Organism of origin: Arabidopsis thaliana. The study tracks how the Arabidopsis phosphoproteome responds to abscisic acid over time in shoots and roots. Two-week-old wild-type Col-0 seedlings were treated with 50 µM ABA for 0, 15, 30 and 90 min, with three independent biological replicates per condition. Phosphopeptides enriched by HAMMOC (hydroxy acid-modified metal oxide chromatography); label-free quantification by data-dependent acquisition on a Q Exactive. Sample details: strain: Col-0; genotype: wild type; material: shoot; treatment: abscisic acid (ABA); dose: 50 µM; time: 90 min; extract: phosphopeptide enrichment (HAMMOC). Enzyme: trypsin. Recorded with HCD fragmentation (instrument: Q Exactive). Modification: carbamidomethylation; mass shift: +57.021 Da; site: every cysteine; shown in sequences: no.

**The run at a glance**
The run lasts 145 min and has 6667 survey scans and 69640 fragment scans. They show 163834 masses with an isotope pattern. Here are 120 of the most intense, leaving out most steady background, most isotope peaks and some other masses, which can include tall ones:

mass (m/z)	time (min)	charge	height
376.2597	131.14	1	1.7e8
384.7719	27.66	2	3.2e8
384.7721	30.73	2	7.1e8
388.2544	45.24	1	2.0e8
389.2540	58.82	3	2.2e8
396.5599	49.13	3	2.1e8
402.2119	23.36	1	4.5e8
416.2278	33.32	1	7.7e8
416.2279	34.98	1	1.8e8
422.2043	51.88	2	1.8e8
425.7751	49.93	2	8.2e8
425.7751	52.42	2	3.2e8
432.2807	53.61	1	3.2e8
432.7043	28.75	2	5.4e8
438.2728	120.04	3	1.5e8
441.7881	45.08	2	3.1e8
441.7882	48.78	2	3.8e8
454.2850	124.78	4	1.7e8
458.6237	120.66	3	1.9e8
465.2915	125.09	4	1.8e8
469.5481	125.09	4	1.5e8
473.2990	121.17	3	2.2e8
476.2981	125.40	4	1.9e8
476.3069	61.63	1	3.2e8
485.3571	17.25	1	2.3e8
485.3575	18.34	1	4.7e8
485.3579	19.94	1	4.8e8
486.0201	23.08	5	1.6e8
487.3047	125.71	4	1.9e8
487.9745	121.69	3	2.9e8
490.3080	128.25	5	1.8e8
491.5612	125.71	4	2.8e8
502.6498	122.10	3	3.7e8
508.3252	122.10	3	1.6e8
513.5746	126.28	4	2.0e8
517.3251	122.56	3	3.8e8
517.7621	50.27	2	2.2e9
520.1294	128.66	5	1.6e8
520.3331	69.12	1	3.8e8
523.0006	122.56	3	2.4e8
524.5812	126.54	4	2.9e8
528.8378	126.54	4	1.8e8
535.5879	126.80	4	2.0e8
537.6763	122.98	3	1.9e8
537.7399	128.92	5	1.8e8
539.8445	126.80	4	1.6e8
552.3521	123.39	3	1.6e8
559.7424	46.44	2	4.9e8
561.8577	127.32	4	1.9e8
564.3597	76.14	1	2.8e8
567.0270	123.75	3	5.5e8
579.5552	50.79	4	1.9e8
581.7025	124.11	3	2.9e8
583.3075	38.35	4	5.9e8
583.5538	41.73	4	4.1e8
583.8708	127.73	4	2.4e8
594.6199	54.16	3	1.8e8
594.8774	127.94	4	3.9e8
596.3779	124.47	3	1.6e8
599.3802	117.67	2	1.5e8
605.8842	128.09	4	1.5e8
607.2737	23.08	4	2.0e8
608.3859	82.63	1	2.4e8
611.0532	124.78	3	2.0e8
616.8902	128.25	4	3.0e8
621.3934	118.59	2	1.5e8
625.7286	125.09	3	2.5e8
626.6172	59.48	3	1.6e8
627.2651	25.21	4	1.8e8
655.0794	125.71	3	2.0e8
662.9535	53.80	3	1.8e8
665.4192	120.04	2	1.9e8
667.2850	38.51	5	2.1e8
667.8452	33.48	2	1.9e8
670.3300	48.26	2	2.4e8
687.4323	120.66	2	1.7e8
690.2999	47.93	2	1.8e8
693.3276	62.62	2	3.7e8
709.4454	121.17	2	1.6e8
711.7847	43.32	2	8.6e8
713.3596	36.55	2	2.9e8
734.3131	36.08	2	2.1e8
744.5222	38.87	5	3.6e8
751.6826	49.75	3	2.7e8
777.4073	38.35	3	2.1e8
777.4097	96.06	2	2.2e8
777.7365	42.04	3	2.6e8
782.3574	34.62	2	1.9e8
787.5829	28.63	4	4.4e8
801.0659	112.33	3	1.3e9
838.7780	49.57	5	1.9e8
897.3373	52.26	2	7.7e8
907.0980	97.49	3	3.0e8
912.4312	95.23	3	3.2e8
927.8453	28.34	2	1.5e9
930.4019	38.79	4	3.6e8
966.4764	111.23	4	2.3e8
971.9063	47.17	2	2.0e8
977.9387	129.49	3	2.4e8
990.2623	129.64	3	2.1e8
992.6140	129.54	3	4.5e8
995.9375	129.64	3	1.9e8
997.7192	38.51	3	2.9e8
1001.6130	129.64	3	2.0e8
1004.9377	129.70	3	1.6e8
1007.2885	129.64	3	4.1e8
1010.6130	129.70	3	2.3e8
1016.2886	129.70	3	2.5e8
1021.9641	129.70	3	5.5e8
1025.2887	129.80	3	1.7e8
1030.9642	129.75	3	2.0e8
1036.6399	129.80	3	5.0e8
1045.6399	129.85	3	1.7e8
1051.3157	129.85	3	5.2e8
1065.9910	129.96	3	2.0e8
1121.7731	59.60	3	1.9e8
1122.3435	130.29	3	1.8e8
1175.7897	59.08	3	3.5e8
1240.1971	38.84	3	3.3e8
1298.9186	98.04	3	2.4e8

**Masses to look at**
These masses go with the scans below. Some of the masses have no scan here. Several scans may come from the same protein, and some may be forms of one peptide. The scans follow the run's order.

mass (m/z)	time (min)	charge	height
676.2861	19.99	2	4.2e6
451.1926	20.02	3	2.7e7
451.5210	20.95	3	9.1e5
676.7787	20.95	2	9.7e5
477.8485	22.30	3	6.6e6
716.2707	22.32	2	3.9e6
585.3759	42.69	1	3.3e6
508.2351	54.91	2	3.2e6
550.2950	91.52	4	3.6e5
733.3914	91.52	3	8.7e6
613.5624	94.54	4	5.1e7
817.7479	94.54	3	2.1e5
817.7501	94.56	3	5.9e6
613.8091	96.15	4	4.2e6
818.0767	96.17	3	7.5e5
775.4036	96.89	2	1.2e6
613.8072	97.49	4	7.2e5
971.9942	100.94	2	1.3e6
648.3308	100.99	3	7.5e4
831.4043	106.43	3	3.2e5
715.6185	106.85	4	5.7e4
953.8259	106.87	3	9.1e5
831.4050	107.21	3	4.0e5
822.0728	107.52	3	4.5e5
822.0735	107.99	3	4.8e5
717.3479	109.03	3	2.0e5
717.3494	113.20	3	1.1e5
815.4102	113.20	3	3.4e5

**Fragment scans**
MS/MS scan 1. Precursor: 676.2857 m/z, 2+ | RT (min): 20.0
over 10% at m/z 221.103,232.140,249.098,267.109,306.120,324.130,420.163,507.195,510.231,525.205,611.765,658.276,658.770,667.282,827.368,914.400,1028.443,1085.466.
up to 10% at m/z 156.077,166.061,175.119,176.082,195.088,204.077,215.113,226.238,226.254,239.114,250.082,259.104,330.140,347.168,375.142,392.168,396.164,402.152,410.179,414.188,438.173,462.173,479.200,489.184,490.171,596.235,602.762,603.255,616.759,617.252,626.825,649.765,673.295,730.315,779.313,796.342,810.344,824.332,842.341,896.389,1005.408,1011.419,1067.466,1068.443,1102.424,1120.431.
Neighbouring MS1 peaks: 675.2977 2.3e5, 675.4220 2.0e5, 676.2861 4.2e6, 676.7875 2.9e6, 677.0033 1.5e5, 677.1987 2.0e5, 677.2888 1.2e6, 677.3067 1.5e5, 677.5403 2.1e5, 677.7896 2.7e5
Interpretation: EHGNSPGYYDGR
Confidence in the match: firm, 99%
Source protein: Ribulose bisphosphate carboxylase small subunit 1A, chloroplastic (RBCS-1A, P10795)
Ion assignments:
175.119 → y1
195.088 → internal-HG
215.113 → y2-NH3
232.140 → y2
239.114 → a2
249.098 → b2-H2O
259.104 → internal-GNS
267.109 → b2
306.120 → b3-H2O
324.130 → b3
330.140 → y3-NH3
347.168 → y3
396.164 → internal-HGNS
410.179 → a4
414.188 → y7 2+
420.163 → b4-H2O
438.173 → b4
507.195 → b5-H2O
510.231 → y4
525.205 → b5
596.235 → internal-PGYYD
602.762 → y11-H2O 2+
603.255 → y11-NH3 2+
611.765 → y11 2+
667.282 → p-H2O 2+
673.295 → y5
730.315 → y6
810.344 → y7-NH3
824.332 → b8-H2O
827.368 → y7
842.341 → b8
896.389 → y8-H2O
914.400 → y8
1005.408 → b9
1011.419 → y9-NH3
1028.443 → y9
1068.443 → y10-NH3
1085.466 → y10
1102.424 → b10-H2O
1120.431 → b10

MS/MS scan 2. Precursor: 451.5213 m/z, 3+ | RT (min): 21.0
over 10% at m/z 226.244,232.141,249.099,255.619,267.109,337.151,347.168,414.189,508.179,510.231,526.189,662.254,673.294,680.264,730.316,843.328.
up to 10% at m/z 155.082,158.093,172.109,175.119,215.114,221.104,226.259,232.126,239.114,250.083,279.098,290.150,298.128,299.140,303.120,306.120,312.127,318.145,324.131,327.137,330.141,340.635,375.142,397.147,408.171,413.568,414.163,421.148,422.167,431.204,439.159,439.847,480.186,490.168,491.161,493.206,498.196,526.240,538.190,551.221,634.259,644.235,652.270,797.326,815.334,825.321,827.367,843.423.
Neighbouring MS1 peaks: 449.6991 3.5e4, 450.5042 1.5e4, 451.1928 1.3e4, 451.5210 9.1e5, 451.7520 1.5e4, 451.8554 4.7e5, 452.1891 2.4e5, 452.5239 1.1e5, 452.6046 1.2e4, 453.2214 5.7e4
Relative to scan 1, the neutral mass is about 0.99 Da heavier. Recurring here: that scan's y1, y2, y3, y4, y5, y6, y7 and y7 2+. Moved by the same mass: scan 1's b4 to 439.159, b5 to 526.189, b8 to 843.328.
Interpretation: EHGN(+0.98)SPGYYDGR
Confidence in the match: firm, 99%
Source protein: Ribulose bisphosphate carboxylase small subunit 1A, chloroplastic (RBCS-1A, P10795)
Ion assignments:
155.082 → internal-PG
158.093 → y1-NH3
175.119 → y1
215.114 → y2-NH3
232.141 → y2
239.114 → a2
249.099 → b2-H2O
255.619 → y4 2+
267.109 → b2
279.098 → internal-YD
303.120 → b6-H2O 2+
306.120 → b3-H2O
312.127 → b6 2+
318.145 → internal-PGY
324.131 → b3
330.141 → y3-NH3
337.151 → y5 2+
340.635 → b7 2+
347.168 → y3
397.147 → internal-HGN(+0.98)S
414.189 → y7 2+
421.148 → b4-H2O
422.167 → b8 2+
439.159 → b4
493.206 → y4-NH3
498.196 → a5
508.179 → b5-H2O
510.231 → y4
526.189 → b5
652.270 → a7
662.254 → b7-H2O
673.294 → y5
680.264 → b7
730.316 → y6
815.334 → a8
825.321 → b8-H2O
827.367 → y7
843.328 → b8

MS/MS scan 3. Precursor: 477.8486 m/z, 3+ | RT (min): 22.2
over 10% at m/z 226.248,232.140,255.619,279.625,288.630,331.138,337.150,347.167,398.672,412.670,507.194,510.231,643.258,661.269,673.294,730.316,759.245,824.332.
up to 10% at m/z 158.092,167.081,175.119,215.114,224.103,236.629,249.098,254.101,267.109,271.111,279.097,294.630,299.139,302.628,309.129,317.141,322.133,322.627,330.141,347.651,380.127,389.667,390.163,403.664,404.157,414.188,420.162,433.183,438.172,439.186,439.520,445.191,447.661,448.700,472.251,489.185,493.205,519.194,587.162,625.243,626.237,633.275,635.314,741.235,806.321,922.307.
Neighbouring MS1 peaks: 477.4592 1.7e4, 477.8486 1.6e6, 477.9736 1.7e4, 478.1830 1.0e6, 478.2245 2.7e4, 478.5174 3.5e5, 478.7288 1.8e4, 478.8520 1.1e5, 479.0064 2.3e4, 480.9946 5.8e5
Against scan 1, the neutral mass is about 79.97 Da heavier. Shared peaks include scan 1's b4, y1, y2, y3, y4, y5, y6 and y7 2+. Moved by the same mass: scan 1's b8 to 922.307.
Interpretation: EHGNS(+79.97)PGYYDGR
Confidence in the match: firm, 99%
Source protein: Ribulose bisphosphate carboxylase small subunit 1A, chloroplastic (RBCS-1A, P10795)
Ion assignments:
158.092 → y1-NH3
175.119 → y1
215.114 → y2-NH3
232.140 → y2
249.098 → b2-H2O
254.101 → b5-H3PO4 2+
255.619 → y4 2+
267.109 → b2
279.097 → internal-YD
302.628 → b6-H3PO4 2+
309.129 → internal-HGN
330.141 → y3-NH3
331.138 → b7-H3PO4 2+
337.150 → y5 2+
347.167 → y3
380.127 → b7 2+
412.670 → b8-H3PO4 2+
414.188 → y7 2+
420.162 → b4-H2O
438.172 → b4
445.191 → p-H3PO4 3+
448.700 → y8-H3PO4 2+
493.205 → y4-NH3
507.194 → b5-H3PO4
510.231 → y4
587.162 → b5-H2O
661.269 → b7-H3PO4
673.294 → y5
730.316 → y6
741.235 → b7-H2O
759.245 → b7
824.332 → b8-H3PO4
922.307 → b8

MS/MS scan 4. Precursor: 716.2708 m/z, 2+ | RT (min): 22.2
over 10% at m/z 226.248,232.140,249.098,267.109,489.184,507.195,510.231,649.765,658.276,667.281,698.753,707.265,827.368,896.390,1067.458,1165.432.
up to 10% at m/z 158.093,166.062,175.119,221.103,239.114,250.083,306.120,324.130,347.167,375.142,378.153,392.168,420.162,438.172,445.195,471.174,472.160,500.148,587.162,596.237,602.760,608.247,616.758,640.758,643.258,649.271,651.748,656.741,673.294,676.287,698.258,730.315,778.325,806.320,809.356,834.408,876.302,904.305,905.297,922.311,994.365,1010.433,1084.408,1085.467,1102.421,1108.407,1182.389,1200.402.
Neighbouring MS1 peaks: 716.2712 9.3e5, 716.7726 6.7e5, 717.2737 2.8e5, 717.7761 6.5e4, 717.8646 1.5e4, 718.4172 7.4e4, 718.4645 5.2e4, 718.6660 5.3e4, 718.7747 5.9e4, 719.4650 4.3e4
The same neutral mass as scan 3, at another charge and at about the same time. Recurring here: scan 3's b4, b8, y1, y2, y3, y4, y5 and y6.
Interpretation: EHGNS(+79.97)PGYYDGR
Confidence in the match: firm, 99%
Source protein: Ribulose bisphosphate carboxylase small subunit 1A, chloroplastic (RBCS-1A, P10795)
Ion assignments:
158.093 → y1-NH3
175.119 → y1
232.140 → y2
239.114 → a2
249.098 → b2-H2O
267.109 → b2
306.120 → b3-H2O
324.130 → b3
347.167 → y3
420.162 → b4-H2O
438.172 → b4
507.195 → b5-H3PO4
510.231 → y4
587.162 → b5-H2O
596.237 → internal-PGYYD
602.760 → y11-H3PO4 2+
651.748 → y11 2+
667.281 → p-H3PO4 2+
673.294 → y5
707.265 → p-H2O 2+
730.315 → y6
809.356 → y7-H2O
827.368 → y7
896.390 → y8-H3PO4
904.305 → b8-H2O
922.311 → b8
994.365 → y8
1010.433 → y9-H3PO4
1067.458 → y10-H3PO4
1102.421 → b10-H3PO4
1108.407 → y9
1165.432 → y10
1182.389 → b10-H2O
1200.402 → b10

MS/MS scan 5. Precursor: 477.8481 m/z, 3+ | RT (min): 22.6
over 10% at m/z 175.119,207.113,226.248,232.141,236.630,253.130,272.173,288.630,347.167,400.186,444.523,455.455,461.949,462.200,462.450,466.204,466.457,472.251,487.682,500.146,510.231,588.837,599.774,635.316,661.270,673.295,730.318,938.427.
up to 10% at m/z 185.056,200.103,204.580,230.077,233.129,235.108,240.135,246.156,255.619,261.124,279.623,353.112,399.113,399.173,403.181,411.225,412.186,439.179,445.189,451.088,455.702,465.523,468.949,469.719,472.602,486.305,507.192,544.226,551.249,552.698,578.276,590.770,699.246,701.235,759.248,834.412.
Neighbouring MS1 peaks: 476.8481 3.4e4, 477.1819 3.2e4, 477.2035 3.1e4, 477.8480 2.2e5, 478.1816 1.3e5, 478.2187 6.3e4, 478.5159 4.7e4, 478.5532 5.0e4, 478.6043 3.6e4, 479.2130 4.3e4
Same precursor as scan 3 and at about the same time. Recurring here: that scan's b7, y1, y2, y3, y4, y4 2+, y5 and y6.
Interpretation: EHGNS(+79.97)PGYYDGR
Confidence in the match: firm, 99%
Source protein: Ribulose bisphosphate carboxylase small subunit 1A, chloroplastic (RBCS-1A, P10795)
Ion assignments:
175.119 → y1
232.141 → y2
255.619 → y4 2+
347.167 → y3
445.189 → p-H3PO4 3+
507.192 → b5-H3PO4
510.231 → y4
661.270 → b7-H3PO4
673.295 → y5
730.318 → y6
759.248 → b7

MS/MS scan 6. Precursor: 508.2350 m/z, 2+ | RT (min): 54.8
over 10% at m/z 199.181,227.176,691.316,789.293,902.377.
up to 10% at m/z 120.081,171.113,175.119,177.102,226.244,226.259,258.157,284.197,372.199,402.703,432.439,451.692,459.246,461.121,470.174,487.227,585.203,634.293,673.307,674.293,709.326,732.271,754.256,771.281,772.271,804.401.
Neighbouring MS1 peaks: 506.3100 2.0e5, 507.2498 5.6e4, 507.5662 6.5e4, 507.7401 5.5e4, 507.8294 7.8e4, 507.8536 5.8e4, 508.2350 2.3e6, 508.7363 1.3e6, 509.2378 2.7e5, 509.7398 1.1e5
Interpretation: IIGFDNT(+79.97)R
Confidence in the match: firm, 99%
Source protein: Ribulose bisphosphate carboxylase small subunit 1A, chloroplastic (RBCS-1A, P10795) (or a close relative)
Ion assignments:
120.081 → immonium F
171.113 → internal-IG
175.119 → y1
199.181 → a2
227.176 → b2
258.157 → y2-H3PO4
284.197 → b3
372.199 → y3-H3PO4
402.703 → y7-H3PO4 2+
451.692 → y7 2+
459.246 → p-H3PO4 2+
470.174 → y3
487.227 → y4-H3PO4
585.203 → y4
634.293 → y5-H3PO4
691.316 → y6-H3PO4
732.271 → y5
771.281 → y6-H2O
772.271 → y6-NH3
789.293 → y6
804.401 → y7-H3PO4
902.377 → y7

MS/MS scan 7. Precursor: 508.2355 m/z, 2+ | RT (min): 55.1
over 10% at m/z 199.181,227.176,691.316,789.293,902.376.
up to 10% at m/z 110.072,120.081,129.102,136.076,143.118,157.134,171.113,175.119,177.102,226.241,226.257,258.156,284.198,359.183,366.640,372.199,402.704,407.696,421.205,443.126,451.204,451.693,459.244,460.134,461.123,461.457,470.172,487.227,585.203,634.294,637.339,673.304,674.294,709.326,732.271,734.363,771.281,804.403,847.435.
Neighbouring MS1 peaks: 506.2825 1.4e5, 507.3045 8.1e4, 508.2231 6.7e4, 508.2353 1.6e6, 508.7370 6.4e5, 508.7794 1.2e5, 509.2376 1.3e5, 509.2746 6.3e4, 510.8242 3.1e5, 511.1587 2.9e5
Same precursor as scan 6 and at about the same time. The peaks in common include scan 6's b3, y1, y3, y4, y5, y6, y7 and y7 2+.
Interpretation: IIGFDNT(+79.97)R
Confidence in the match: firm, 99%
Source protein: Ribulose bisphosphate carboxylase small subunit 1A, chloroplastic (RBCS-1A, P10795) (or a close relative)
Ion assignments:
120.081 → immonium F
143.118 → internal-IG-CO
171.113 → internal-IG
175.119 → y1
199.181 → a2
227.176 → b2
258.156 → y2-H3PO4
284.198 → b3
366.640 → y5 2+
372.199 → y3-H3PO4
402.704 → y7-H3PO4 2+
451.693 → y7 2+
459.244 → p-H3PO4 2+
470.172 → y3
487.227 → y4-H3PO4
585.203 → y4
634.294 → y5-H3PO4
691.316 → y6-H3PO4
732.271 → y5
771.281 → y6-H2O
789.293 → y6
804.403 → y7-H3PO4
902.376 → y7

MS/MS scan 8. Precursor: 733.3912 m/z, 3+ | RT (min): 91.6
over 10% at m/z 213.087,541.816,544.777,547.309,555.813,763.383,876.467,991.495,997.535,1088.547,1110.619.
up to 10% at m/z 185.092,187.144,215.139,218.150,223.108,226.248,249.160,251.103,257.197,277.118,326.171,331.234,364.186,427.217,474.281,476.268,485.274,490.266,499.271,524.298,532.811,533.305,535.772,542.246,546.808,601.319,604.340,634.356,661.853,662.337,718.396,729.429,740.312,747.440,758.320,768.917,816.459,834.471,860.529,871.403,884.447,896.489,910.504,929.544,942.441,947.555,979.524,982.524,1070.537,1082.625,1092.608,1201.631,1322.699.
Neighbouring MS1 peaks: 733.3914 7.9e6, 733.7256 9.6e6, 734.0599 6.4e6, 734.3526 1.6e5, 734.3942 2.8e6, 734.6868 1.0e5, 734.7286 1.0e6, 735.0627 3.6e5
Interpretation: KKFETLSYLPDLTDSELAK
Confidence in the match: firm, 99%
Source protein: Ribulose bisphosphate carboxylase small subunit 1A, chloroplastic (RBCS-1A, P10795)
Ion assignments:
185.092 → internal-PD-CO
187.144 → internal-TL-CO
213.087 → internal-PD
215.139 → internal-TL
218.150 → y2
223.108 → internal-SY-CO
251.103 → internal-SY
257.197 → b2
277.118 → internal-FE
326.171 → internal-LPD
331.234 → y3
364.186 → internal-LSY
427.217 → internal-PDLT
490.266 → b8-H2O 2+
499.271 → b8 2+
533.305 → b4
535.772 → y10-H2O 2+
542.246 → internal-PDLTD
544.777 → y10 2+
546.808 → b9-H2O 2+
547.309 → y5
555.813 → b9 2+
601.319 → y11 2+
604.340 → b10 2+
634.356 → b5
661.853 → b11 2+
662.337 → y6
718.396 → b12 2+
729.429 → b6-H2O
747.440 → b6
763.383 → y7
768.917 → b13 2+
816.459 → b7-H2O
834.471 → b7
876.467 → y8
979.524 → b8-H2O
991.495 → y9
997.535 → b8
1070.537 → y10-H2O
1082.625 → a9
1088.547 → y10
1092.608 → b9-H2O
1110.619 → b9
1201.631 → y11
1322.699 → b11

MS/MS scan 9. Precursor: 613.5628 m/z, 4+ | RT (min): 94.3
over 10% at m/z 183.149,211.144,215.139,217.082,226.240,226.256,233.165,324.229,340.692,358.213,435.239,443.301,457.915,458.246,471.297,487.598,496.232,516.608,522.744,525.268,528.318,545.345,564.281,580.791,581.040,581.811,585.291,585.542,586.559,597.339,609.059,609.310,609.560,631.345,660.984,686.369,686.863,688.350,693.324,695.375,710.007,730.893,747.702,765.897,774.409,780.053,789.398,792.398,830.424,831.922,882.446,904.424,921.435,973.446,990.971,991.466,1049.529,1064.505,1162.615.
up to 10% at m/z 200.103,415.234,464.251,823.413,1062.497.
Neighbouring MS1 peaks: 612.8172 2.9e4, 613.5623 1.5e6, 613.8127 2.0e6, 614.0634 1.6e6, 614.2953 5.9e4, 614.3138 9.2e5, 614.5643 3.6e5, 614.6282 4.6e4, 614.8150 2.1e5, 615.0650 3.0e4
Interpretation: LPLFGCTDSAQVLKEVEECKK
Confidence in the match: firm, 99%
Source protein: Ribulose bisphosphate carboxylase small subunit 1A, chloroplastic (RBCS-1A, P10795) (or a close relative)
Ion assignments:
183.149 → a2
200.103 → internal-AQ
211.144 → b2
217.082 → internal-TD
324.229 → b3
358.213 → internal-PLF
415.234 → internal-PLFG
435.239 → y3
443.301 → a4
471.297 → b4
487.598 → y12 3+
516.608 → y13 3+
525.268 → y8 2+
528.318 → b5
564.281 → y4
581.811 → y9 2+
585.291 → y20 4+
585.542 → y20 4+ isotope
609.059 → p-H2O 4+
609.310 → p-NH3 4+
609.560 → p-NH3 4+ isotope
631.345 → y10 2+
660.984 → y17 3+
686.369 → y11-H2O 2+
686.863 → y11-NH3 2+
688.350 → b6
693.324 → y5
695.375 → y11 2+
710.007 → y18 3+
730.893 → y12 2+
747.702 → y19 3+
765.897 → b14 2+
774.409 → y13 2+
780.053 → y20 3+
789.398 → b7
792.398 → y6
823.413 → y14-NH3 2+
830.424 → b15 2+
831.922 → y14 2+
882.446 → y15 2+
904.424 → b8
921.435 → y7
973.446 → b9-H2O
990.971 → y17 2+
991.466 → y17 2+ isotope
1049.529 → y8
1062.497 → b10
1064.505 → y18 2+
1162.615 → y9

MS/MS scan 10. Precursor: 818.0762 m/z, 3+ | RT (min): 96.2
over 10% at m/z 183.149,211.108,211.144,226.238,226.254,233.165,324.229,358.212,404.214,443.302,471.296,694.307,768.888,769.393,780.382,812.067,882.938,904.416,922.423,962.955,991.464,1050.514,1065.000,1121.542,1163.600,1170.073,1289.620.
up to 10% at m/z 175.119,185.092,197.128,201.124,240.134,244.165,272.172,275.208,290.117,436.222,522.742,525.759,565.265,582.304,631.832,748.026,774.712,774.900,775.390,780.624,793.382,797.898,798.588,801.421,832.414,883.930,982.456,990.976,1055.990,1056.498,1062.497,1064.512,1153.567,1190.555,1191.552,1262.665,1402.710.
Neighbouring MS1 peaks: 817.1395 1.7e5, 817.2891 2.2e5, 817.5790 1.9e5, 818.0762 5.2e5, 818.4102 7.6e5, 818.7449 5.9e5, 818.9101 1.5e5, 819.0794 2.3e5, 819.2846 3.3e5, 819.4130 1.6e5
Interpretation: not identified

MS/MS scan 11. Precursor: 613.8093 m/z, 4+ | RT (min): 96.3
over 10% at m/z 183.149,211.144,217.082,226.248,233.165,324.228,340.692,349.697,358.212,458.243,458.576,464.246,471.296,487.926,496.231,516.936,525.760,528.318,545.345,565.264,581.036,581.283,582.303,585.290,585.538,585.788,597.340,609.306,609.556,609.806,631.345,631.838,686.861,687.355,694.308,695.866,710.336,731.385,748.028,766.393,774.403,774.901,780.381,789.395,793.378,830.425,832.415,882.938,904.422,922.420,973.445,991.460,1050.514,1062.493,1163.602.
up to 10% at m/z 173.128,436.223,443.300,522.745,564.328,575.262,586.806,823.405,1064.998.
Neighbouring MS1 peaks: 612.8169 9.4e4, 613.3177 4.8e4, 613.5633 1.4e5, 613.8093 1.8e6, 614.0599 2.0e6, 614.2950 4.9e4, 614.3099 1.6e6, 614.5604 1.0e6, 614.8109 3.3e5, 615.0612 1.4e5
Interpretation: no peptide assigned

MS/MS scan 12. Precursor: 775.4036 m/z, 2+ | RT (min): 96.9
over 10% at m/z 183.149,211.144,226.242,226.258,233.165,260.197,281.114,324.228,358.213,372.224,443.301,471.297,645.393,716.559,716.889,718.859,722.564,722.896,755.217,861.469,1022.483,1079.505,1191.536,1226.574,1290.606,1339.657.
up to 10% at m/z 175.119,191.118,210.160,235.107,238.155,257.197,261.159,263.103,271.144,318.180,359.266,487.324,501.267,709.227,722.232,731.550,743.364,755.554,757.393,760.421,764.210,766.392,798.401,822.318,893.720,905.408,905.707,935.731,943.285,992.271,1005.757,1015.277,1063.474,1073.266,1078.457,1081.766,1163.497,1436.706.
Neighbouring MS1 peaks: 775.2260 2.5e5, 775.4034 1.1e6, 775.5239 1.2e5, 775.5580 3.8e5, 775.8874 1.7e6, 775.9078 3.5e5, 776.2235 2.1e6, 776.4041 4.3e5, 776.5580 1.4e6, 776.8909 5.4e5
Interpretation: unidentified

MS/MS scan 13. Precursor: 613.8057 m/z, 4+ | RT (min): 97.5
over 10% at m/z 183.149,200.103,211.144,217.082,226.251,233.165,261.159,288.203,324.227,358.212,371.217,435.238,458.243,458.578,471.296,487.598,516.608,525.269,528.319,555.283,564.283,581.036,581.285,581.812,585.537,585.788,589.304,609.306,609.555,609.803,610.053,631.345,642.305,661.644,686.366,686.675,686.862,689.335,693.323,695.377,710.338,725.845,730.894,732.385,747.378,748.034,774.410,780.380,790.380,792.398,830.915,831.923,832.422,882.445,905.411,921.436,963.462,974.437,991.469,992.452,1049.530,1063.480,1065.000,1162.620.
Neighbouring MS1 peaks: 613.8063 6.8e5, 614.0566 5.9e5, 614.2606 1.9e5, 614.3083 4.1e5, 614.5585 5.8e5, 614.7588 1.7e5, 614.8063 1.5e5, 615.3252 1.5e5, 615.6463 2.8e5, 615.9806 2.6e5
Interpretation: none found

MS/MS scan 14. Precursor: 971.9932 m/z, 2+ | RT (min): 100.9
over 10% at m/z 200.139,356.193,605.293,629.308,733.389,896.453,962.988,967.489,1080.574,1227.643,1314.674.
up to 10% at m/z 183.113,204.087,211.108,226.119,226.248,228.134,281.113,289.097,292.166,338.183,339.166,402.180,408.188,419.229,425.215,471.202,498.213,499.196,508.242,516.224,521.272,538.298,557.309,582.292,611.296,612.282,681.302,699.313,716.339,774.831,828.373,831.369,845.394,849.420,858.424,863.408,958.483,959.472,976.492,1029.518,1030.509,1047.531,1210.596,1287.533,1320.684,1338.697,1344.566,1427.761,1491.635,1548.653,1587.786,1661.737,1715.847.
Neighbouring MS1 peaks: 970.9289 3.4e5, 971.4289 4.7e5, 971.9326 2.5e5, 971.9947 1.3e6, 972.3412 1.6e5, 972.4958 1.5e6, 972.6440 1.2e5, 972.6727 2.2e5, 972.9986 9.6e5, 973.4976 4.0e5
Interpretation: QVQCISFIAYKPPSFTG
Confidence in the match: firm, 99%
Source protein: Ribulose bisphosphate carboxylase small subunit 1A, chloroplastic (RBCS-1A, P10795)
Ion assignments:
200.139 → a2
211.108 → b2-NH3
228.134 → b2
289.097 → internal-QC
292.166 → internal-YK
338.183 → b3-H2O
339.166 → b3-NH3
356.193 → b3
402.180 → internal-QCI
419.229 → internal-SFIA
498.213 → b4-H2O
499.196 → b4-NH3
508.242 → y5
516.224 → b4
605.293 → y6
611.296 → b5-H2O
612.282 → b5-NH3
629.308 → b5
699.313 → b6-NH3
716.339 → b6
733.389 → y7
845.394 → b7-H2O
849.420 → y15-H2O 2+
858.424 → y15 2+
863.408 → b7
896.453 → y8
958.483 → b8-H2O
959.472 → b8-NH3
962.988 → p-H2O 2+
967.489 → y9
976.492 → b8
1029.518 → b9-H2O
1030.509 → b9-NH3
1047.531 → b9
1080.574 → y10
1210.596 → b10
1227.643 → y11
1314.674 → y12
1320.684 → b11-H2O
1338.697 → b11
1427.761 → y13
1587.786 → y14
1715.847 → y15

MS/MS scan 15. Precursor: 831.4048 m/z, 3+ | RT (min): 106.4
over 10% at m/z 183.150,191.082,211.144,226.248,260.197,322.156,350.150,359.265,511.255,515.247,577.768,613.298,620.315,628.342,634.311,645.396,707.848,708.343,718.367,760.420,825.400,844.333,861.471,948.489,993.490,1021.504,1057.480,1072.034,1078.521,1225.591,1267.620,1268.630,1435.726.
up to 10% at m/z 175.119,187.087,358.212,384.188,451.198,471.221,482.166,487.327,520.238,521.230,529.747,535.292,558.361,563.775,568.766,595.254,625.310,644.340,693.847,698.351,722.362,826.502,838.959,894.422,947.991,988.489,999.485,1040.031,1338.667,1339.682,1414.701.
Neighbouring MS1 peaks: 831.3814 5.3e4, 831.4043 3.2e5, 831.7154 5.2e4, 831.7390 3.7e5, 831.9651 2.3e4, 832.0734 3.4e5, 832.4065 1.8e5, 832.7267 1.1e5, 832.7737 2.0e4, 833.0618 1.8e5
Interpretation: YWTM(+15.99)W(+31.99)KLPLFGCTDSAQVLK
Confidence in the match: good, 90%
Source protein: Ribulose bisphosphate carboxylase small subunit 1A, chloroplastic (RBCS-1A, P10795) (or a close relative)
Ion assignments:
183.150 → internal-LP-CO
211.144 → internal-LP
260.197 → y2
322.156 → a2
350.150 → b2
358.212 → internal-PLF
359.265 → y3
451.198 → b3
487.327 → y4
511.255 → y9 2+
520.238 → b7-H2O 2+
558.361 → y5
568.766 → b8-H2O 2+
577.768 → b8 2+
595.254 → internal-TM(+15.99)W(+31.99)K
613.298 → y11 2+
625.310 → b9-H2O 2+
634.311 → b9 2+
645.396 → y6
707.848 → b10 2+
718.367 → y13 2+
760.420 → y7
825.400 → p-H2O 3+
838.959 → y15 2+
861.471 → y8
947.991 → y16 2+
948.489 → y16 2+ isotope
993.490 → b7-CH4SO
1021.504 → y9
1040.031 → y18-CH4SO 2+
1057.480 → b7
1072.034 → y18 2+
1078.521 → y10
1225.591 → y11
1267.620 → b9
1268.630 → b9 isotope
1338.667 → y12
1414.701 → b10
1435.726 → y13

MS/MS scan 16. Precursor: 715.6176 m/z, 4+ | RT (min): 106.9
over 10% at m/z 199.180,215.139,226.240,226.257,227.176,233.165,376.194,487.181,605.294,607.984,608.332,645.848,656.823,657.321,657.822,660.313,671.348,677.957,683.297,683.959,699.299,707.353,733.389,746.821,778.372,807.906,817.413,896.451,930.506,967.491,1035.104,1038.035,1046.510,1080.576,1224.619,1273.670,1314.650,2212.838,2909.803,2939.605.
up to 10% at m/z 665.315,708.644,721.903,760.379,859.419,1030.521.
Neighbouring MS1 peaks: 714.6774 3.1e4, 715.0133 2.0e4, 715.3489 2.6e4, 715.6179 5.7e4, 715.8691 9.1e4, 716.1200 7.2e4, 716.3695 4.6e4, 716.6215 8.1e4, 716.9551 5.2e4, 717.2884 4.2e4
Against scan 14, this peptide measures about 916.47 Da heavier. The peaks in common include that scan's y6, y7, y8, y9 and y10.
Interpretation: IIGFDNTRQVQCISFIAYKPPSFTG
Confidence in the match: good, 90%
Source protein: Ribulose bisphosphate carboxylase small subunit 1A, chloroplastic (RBCS-1A, P10795)
Ion assignments:
199.180 → a2
227.176 → b2
605.294 → y6
733.389 → y7
807.906 → b14-H2O 2+
859.419 → y22 3+
896.451 → y8
967.491 → y9
1080.576 → y10

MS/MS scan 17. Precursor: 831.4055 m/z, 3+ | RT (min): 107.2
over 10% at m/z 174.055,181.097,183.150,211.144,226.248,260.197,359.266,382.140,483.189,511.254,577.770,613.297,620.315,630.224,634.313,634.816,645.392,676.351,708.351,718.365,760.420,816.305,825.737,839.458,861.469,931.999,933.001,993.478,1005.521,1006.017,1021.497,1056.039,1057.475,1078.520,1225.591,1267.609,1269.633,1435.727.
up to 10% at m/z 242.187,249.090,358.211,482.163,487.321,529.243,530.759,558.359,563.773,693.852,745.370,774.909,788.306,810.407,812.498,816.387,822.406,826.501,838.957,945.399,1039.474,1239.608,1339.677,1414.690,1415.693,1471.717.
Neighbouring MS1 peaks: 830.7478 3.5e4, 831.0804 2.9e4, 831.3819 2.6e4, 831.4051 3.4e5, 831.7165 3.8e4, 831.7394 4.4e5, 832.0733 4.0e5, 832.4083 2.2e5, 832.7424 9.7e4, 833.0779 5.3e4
Same precursor as scan 15. A modification may sit on another residue here, which would move the fragments between the two sites. Recurring here: scan 15's y9, y9 2+, y10, y11, y11 2+, y13, y13 2+ and y15 2+.
Interpretation: YW(+31.99)TM(+15.99)WKLPLFGCTDSAQVLK
Confidence in the match: good, 90%
Source protein: Ribulose bisphosphate carboxylase small subunit 1A, chloroplastic (RBCS-1A, P10795) (or a close relative)
Ion assignments:
183.150 → internal-LP-CO
211.144 → internal-LP
242.187 → y2-H2O
249.090 → internal-TM(+15.99)
260.197 → y2
358.211 → internal-PLF
359.266 → y3
382.140 → b2
483.189 → b3
487.321 → y4
511.254 → y9 2+
529.243 → b7 2+
530.759 → y10-H2O 2+
558.359 → y5
577.770 → b8 2+
613.297 → y11 2+
630.224 → b4
634.313 → b9 2+
634.816 → b9 2+ isotope
645.392 → y6
718.365 → y13 2+
760.420 → y7
774.909 → y14 2+
788.306 → a5
816.305 → b5
825.737 → p-NH3 3+
838.957 → y15 2+
839.458 → y15 2+ isotope
861.469 → y8
931.999 → y16 2+
993.478 → b7-CH4SO
1005.521 → y17 2+
1006.017 → y17 2+ isotope
1021.497 → y9
1039.474 → b7-H2O
1056.039 → y18 2+
1057.475 → b7
1078.520 → y10
1225.591 → y11
1267.609 → b9
1414.690 → b10
1415.693 → b10 isotope
1435.727 → y13
1471.717 → b11

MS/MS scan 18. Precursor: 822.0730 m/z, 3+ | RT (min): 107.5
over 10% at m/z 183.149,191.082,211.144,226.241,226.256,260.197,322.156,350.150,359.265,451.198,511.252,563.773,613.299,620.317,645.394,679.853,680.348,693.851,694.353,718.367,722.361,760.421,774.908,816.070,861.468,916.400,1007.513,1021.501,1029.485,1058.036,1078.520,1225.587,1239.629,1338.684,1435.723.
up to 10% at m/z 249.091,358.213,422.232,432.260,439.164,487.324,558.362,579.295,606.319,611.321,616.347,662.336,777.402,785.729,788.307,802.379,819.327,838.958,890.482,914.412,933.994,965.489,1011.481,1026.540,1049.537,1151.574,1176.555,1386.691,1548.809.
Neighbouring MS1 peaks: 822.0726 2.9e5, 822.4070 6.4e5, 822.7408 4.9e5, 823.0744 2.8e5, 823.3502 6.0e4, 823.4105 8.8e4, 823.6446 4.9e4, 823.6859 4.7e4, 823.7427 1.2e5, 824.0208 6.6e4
Compared with scan 15, the neutral mass is about 28.00 Da lighter. The peaks in common include that scan's y9 2+, y10, y11, y11 2+, y12, y13, y13 2+ and y15 2+. Moved by the same mass, divided by the ion's charge: that scan's b7 to 1029.485, b8 2+ to 563.773, b9 to 1239.629, b9 2+ to 620.317, b10 to 1386.691.
Interpretation: YWTM(+15.99)W(+3.99)KLPLFGCTDSAQVLK
Confidence in the match: good, 90%
Source protein: Ribulose bisphosphate carboxylase small subunit 1A, chloroplastic (RBCS-1A, P10795) (or a close relative)
Ion assignments:
183.149 → internal-LP-CO
211.144 → internal-LP
249.091 → internal-TM(+15.99)
260.197 → y2
322.156 → a2
350.150 → b2
358.213 → internal-PLF
359.265 → y3
422.232 → y8-H2O 2+
432.260 → internal-W(+3.99)KL
439.164 → internal-TM(+15.99)W(+3.99)
451.198 → b3
487.324 → y4
511.252 → y9 2+
558.362 → y5
563.773 → b8 2+
579.295 → internal-M(+15.99)W(+3.99)KL
613.299 → y11 2+
620.317 → b9 2+
645.394 → y6
693.851 → b10 2+
694.353 → b10 2+ isotope
718.367 → y13 2+
722.361 → b11 2+
760.421 → y7
774.908 → y14 2+
788.307 → b5
802.379 → b12 2+
816.070 → p-H2O 3+
838.958 → y15 2+
861.468 → y8
916.400 → b6
933.994 → y16 2+
965.489 → b7-CH4SO
1007.513 → y17 2+
1011.481 → b7-H2O
1021.501 → y9
1029.485 → b7
1058.036 → y18 2+
1078.520 → y10
1225.587 → y11
1239.629 → b9
1338.684 → y12
1386.691 → b10
1435.723 → y13
1548.809 → y14

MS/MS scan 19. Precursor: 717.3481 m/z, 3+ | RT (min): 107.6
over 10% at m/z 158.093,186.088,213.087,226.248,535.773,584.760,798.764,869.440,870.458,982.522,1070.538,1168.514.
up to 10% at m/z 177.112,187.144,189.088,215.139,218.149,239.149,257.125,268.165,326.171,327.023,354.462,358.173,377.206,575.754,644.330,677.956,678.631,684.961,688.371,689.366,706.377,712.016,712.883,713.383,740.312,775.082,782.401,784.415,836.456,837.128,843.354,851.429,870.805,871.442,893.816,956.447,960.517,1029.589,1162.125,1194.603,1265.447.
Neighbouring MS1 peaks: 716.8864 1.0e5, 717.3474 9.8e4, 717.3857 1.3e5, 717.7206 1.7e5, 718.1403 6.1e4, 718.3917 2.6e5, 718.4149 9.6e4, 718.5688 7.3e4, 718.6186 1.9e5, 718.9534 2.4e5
Interpretation: KFETLSYLPDLTDS(+79.97)ELAK
Confidence in the match: fair, 80%
Runners-up: KFETLSYLPDLT(+79.97)DSELAK - speculative, 10%
Localization is not certain.
Source protein: Ribulose bisphosphate carboxylase small subunit 1A, chloroplastic (RBCS-1A, P10795)
Ion assignments for the first candidate:
187.144 → internal-TL-CO
213.087 → internal-PD
215.139 → internal-TL
218.149 → y2
326.171 → internal-LPD
535.773 → y10-H3PO4 2+
575.754 → y10-H2O 2+
584.760 → y10 2+
644.330 → y6-H3PO4
688.371 → b6-H2O
706.377 → b6
843.354 → y7
851.429 → b7-H2O
869.440 → b7
982.522 → b8
1070.538 → y10-H3PO4
1168.514 → y10
1194.603 → b10

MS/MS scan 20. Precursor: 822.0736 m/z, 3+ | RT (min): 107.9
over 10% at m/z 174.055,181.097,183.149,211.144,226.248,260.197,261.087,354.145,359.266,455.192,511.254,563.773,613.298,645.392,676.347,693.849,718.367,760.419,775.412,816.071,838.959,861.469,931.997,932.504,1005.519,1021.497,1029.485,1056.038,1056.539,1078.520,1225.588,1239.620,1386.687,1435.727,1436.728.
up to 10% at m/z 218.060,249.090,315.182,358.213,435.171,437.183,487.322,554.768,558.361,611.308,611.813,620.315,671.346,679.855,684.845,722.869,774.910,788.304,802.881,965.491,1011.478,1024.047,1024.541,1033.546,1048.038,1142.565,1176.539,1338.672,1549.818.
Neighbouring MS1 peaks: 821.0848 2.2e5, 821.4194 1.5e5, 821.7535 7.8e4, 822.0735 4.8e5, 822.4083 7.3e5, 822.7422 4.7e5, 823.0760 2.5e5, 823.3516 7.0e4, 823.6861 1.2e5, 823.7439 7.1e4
Same precursor as scan 18 and at about the same time. A modification may sit on another residue here, which would move the fragments between the two sites. The peaks in common include that scan's y10, y11, y11 2+, y12, y13, y13 2+, y14 2+ and y15 2+.
Interpretation: YW(+3.99)TM(+15.99)WKLPLFGCTDSAQVLK
Confidence in the match: good, 85%
Runners-up: other - speculative, 15%
Source protein: Ribulose bisphosphate carboxylase small subunit 1A, chloroplastic (RBCS-1A, P10795) (or a close relative)
Ion assignments:
183.149 → internal-LP-CO
211.144 → internal-LP
218.060 → internal-GC
249.090 → internal-TM(+15.99)
260.197 → y2
315.182 → internal-WK
354.145 → b2
358.213 → internal-PLF
359.266 → y3
435.171 → internal-TM(+15.99)W
437.183 → b3-H2O
455.192 → b3
487.322 → y4
511.254 → y9 2+
554.768 → b8-H2O 2+
558.361 → y5
563.773 → b8 2+
611.308 → b9-H2O 2+
611.813 → b9-H2O 2+ isotope
613.298 → y11 2+
620.315 → b9 2+
645.392 → y6
684.845 → b10-H2O 2+
693.849 → b10 2+
718.367 → y13 2+
760.419 → y7
774.910 → y14 2+
775.412 → y14 2+ isotope
788.304 → b5
816.071 → p-H2O 3+
838.959 → y15 2+
861.469 → y8
931.997 → y16 2+
932.504 → y16 2+ isotope
965.491 → b7-CH4SO
1005.519 → y17 2+
1011.478 → b7-H2O
1021.497 → y9
1029.485 → b7
1056.038 → y18 2+
1056.539 → y18 2+ isotope
1078.520 → y10
1142.565 → y19-NH3 2+
1225.588 → y11
1239.620 → b9
1338.672 → y12
1386.687 → b10
1435.727 → y13
1436.728 → y13 isotope

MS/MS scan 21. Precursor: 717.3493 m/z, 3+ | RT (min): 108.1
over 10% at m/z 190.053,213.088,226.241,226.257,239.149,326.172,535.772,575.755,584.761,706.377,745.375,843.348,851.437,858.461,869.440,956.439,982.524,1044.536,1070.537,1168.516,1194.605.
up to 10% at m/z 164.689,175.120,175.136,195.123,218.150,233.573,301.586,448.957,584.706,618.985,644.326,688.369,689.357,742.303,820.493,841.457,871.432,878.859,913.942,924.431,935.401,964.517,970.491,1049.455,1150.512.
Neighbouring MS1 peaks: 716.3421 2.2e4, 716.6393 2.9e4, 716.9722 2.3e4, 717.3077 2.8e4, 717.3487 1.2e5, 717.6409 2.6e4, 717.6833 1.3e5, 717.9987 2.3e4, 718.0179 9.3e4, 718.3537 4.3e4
Interpretation: KFETLSYLPDLTDS(+79.97)ELAK
Confidence in the match: good, 90%
Source protein: Ribulose bisphosphate carboxylase small subunit 1A, chloroplastic (RBCS-1A, P10795)
Ion assignments:
213.088 → internal-PD
218.150 → y2
326.172 → internal-LPD
535.772 → y10-H3PO4 2+
575.755 → y10-H2O 2+
584.761 → y10 2+
644.326 → y6-H3PO4
688.369 → b6-H2O
689.357 → b6-NH3
706.377 → b6
742.303 → y6
745.375 → y7-H3PO4
843.348 → y7
851.437 → b7-H2O
858.461 → y8-H3PO4
869.440 → b7
956.439 → y8
964.517 → b8-H2O
982.524 → b8
1070.537 → y10-H3PO4
1150.512 → y10-H2O
1168.516 → y10
1194.605 → b10

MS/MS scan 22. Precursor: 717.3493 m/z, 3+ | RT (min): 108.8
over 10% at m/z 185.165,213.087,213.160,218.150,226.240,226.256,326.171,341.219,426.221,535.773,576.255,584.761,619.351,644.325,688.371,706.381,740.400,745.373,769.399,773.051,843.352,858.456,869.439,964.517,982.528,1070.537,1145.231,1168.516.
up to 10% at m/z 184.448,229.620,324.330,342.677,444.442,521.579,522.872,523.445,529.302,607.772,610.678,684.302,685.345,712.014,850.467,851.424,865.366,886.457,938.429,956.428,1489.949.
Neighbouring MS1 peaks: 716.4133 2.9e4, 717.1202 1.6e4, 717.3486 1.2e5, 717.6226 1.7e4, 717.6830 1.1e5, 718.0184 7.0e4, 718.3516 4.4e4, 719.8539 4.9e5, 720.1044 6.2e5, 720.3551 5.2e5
The same precursor as scan 21. The peaks in common include that scan's b6, b7, b8, y2, y7, y8, y10 and y10 2+.
Interpretation: KFETLSYLPDLTDS(+79.97)ELAK
Confidence in the match: firm, 98%
Source protein: Ribulose bisphosphate carboxylase small subunit 1A, chloroplastic (RBCS-1A, P10795)
Ion assignments:
213.087 → internal-PD
218.150 → y2
326.171 → internal-LPD
426.221 → b7-H2O 2+
529.302 → y5-H3PO4
535.773 → y10-H3PO4 2+
584.761 → y10 2+
619.351 → b5
644.325 → y6-H3PO4
688.371 → b6-H2O
706.381 → b6
745.373 → y7-H3PO4
843.352 → y7
851.424 → b7-H2O
858.456 → y8-H3PO4
869.439 → b7
938.429 → y8-H2O
956.428 → y8
964.517 → b8-H2O
982.528 → b8
1070.537 → y10-H3PO4
1168.516 → y10

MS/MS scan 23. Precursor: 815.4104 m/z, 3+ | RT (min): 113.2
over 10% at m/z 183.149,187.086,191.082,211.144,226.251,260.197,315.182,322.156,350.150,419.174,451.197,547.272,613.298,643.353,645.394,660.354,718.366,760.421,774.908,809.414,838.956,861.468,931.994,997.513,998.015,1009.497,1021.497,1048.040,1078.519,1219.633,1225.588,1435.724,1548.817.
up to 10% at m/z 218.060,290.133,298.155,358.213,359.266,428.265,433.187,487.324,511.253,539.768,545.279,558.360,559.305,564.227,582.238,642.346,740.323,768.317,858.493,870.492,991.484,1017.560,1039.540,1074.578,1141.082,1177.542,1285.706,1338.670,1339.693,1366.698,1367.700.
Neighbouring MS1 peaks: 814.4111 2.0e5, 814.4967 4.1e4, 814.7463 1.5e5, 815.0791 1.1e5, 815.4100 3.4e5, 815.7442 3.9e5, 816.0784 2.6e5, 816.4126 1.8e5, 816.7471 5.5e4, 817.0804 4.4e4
Against scan 18, the neutral mass is about 19.99 Da lighter. Recurring here: that scan's y11, y11 2+, y12, y13, y13 2+, y14, y14 2+ and y15 2+. Moved by the same mass, divided by the ion's charge: that scan's b5 to 768.317, b7 to 1009.497, b9 to 1219.633, b10 to 1366.698, y17 2+ to 997.513.
Interpretation: YWTMWKLPLFGCTDSAQVLK
Confidence in the match: firm, 99%
Source protein: Ribulose bisphosphate carboxylase small subunit 1A, chloroplastic (RBCS-1A, P10795) (or a close relative)
Ion assignments:
183.149 → internal-LP-CO
211.144 → internal-LP
218.060 → internal-GC
260.197 → y2
315.182 → internal-WK
322.156 → a2
350.150 → b2
358.213 → internal-PLF
359.266 → y3
419.174 → internal-WTM
428.265 → internal-WKL
433.187 → b3-H2O
451.197 → b3
487.324 → y4
511.253 → y9 2+
539.768 → y10 2+
547.272 → internal-TMWK
558.360 → y5
559.305 → internal-MWKL
564.227 → b4-H2O
582.238 → b4
613.298 → y11 2+
645.394 → y6
718.366 → y13 2+
740.323 → a5
760.421 → y7
768.317 → b5
774.908 → y14 2+
809.414 → p-H2O 3+
838.956 → y15 2+
861.468 → y8
931.994 → y16 2+
991.484 → b7-H2O
997.513 → y17 2+
998.015 → y17 2+ isotope
1009.497 → b7
1021.497 → y9
1048.040 → y18 2+
1078.519 → y10
1141.082 → y19 2+
1219.633 → b9
1225.588 → y11
1338.670 → y12
1366.698 → b10
1367.700 → b10 isotope
1435.724 → y13
1548.817 → y14

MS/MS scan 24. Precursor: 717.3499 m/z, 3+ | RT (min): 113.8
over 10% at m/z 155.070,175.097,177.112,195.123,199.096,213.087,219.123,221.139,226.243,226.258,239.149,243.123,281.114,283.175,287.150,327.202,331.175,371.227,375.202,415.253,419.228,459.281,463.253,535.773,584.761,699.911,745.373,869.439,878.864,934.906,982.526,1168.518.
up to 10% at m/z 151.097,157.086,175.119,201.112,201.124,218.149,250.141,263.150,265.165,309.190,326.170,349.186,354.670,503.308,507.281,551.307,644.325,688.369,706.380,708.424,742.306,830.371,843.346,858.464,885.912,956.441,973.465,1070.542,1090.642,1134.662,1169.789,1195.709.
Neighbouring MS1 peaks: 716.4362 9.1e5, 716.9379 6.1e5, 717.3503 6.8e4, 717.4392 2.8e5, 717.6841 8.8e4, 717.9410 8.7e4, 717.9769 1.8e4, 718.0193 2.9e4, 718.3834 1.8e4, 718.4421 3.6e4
The same precursor as scan 21, but 6 min later. Recurring here: that scan's b7, b8, y2, y6, y7, y8, y10 and y10 2+.
Interpretation: KFETLSYLPDLTDS(+79.97)ELAK
Confidence in the match: good, 90%
Source protein: Ribulose bisphosphate carboxylase small subunit 1A, chloroplastic (RBCS-1A, P10795)
Ion assignments:
201.124 → y2-NH3
218.149 → y2
326.170 → internal-LPD
535.773 → y10-H3PO4 2+
584.761 → y10 2+
644.325 → y6-H3PO4
688.369 → b6-H2O
706.380 → b6
742.306 → y6
745.373 → y7-H3PO4
843.346 → y7
858.464 → y8-H3PO4
869.439 → b7
956.441 → y8
973.465 → y9-H3PO4
982.526 → b8
1070.542 → y10-H3PO4
1168.518 → y10

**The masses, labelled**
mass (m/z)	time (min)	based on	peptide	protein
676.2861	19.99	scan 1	EHGNSPGYYDGR	RBCS-1A
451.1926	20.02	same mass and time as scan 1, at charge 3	EHGNSPGYYDGR	RBCS-1A
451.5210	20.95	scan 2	EHGN(+0.98)SPGYYDGR	RBCS-1A
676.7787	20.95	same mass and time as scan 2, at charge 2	EHGN(+0.98)SPGYYDGR	RBCS-1A
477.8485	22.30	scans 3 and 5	EHGNS(+79.97)PGYYDGR	RBCS-1A
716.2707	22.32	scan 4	EHGNS(+79.97)PGYYDGR	RBCS-1A
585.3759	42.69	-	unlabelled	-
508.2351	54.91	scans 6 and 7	IIGFDNT(+79.97)R	RBCS-1A (or a close relative)
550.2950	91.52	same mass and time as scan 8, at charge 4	KKFETLSYLPDLTDSELAK	RBCS-1A
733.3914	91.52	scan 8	KKFETLSYLPDLTDSELAK	RBCS-1A
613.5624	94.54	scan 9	LPLFGCTDSAQVLKEVEECKK	RBCS-1A (or a close relative)
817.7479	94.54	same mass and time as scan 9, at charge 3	LPLFGCTDSAQVLKEVEECKK	RBCS-1A (or a close relative)
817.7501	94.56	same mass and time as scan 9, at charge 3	LPLFGCTDSAQVLKEVEECKK	RBCS-1A (or a close relative)
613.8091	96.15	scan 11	unlabelled	-
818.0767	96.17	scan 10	unlabelled	-
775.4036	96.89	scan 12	unlabelled	-
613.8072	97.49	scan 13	unlabelled	-
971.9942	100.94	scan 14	QVQCISFIAYKPPSFTG	RBCS-1A
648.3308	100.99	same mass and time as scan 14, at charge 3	QVQCISFIAYKPPSFTG	RBCS-1A
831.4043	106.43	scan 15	YWTM(+15.99)W(+31.99)KLPLFGCTDSAQVLK	RBCS-1A (or a close relative)
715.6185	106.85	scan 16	IIGFDNTRQVQCISFIAYKPPSFTG	RBCS-1A
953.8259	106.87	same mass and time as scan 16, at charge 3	IIGFDNTRQVQCISFIAYKPPSFTG	RBCS-1A
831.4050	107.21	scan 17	YW(+31.99)TM(+15.99)WKLPLFGCTDSAQVLK	RBCS-1A (or a close relative)
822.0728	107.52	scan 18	YWTM(+15.99)W(+3.99)KLPLFGCTDSAQVLK	RBCS-1A (or a close relative)
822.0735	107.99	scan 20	YW(+3.99)TM(+15.99)WKLPLFGCTDSAQVLK	RBCS-1A (or a close relative)
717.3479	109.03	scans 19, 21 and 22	KFETLSYLPDLTDS(+79.97)ELAK	RBCS-1A
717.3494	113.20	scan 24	KFETLSYLPDLTDS(+79.97)ELAK	RBCS-1A
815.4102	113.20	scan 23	YWTMWKLPLFGCTDSAQVLK	RBCS-1A (or a close relative)

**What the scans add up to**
- Scans 1, 2, 3, 4, 5, 6, 7, 8, 9, 14, 15, 16, 17, 18, 19, 20, 21, 22, 23 and 24: 8 peptides of Ribulose bisphosphate carboxylase small subunit 1A, chloroplastic (RBCS-1A, P10795). These scans cover residues 65-83, 109-147 and 156-180 of its 180 residues. 3 of the peptides could also come from a close relative.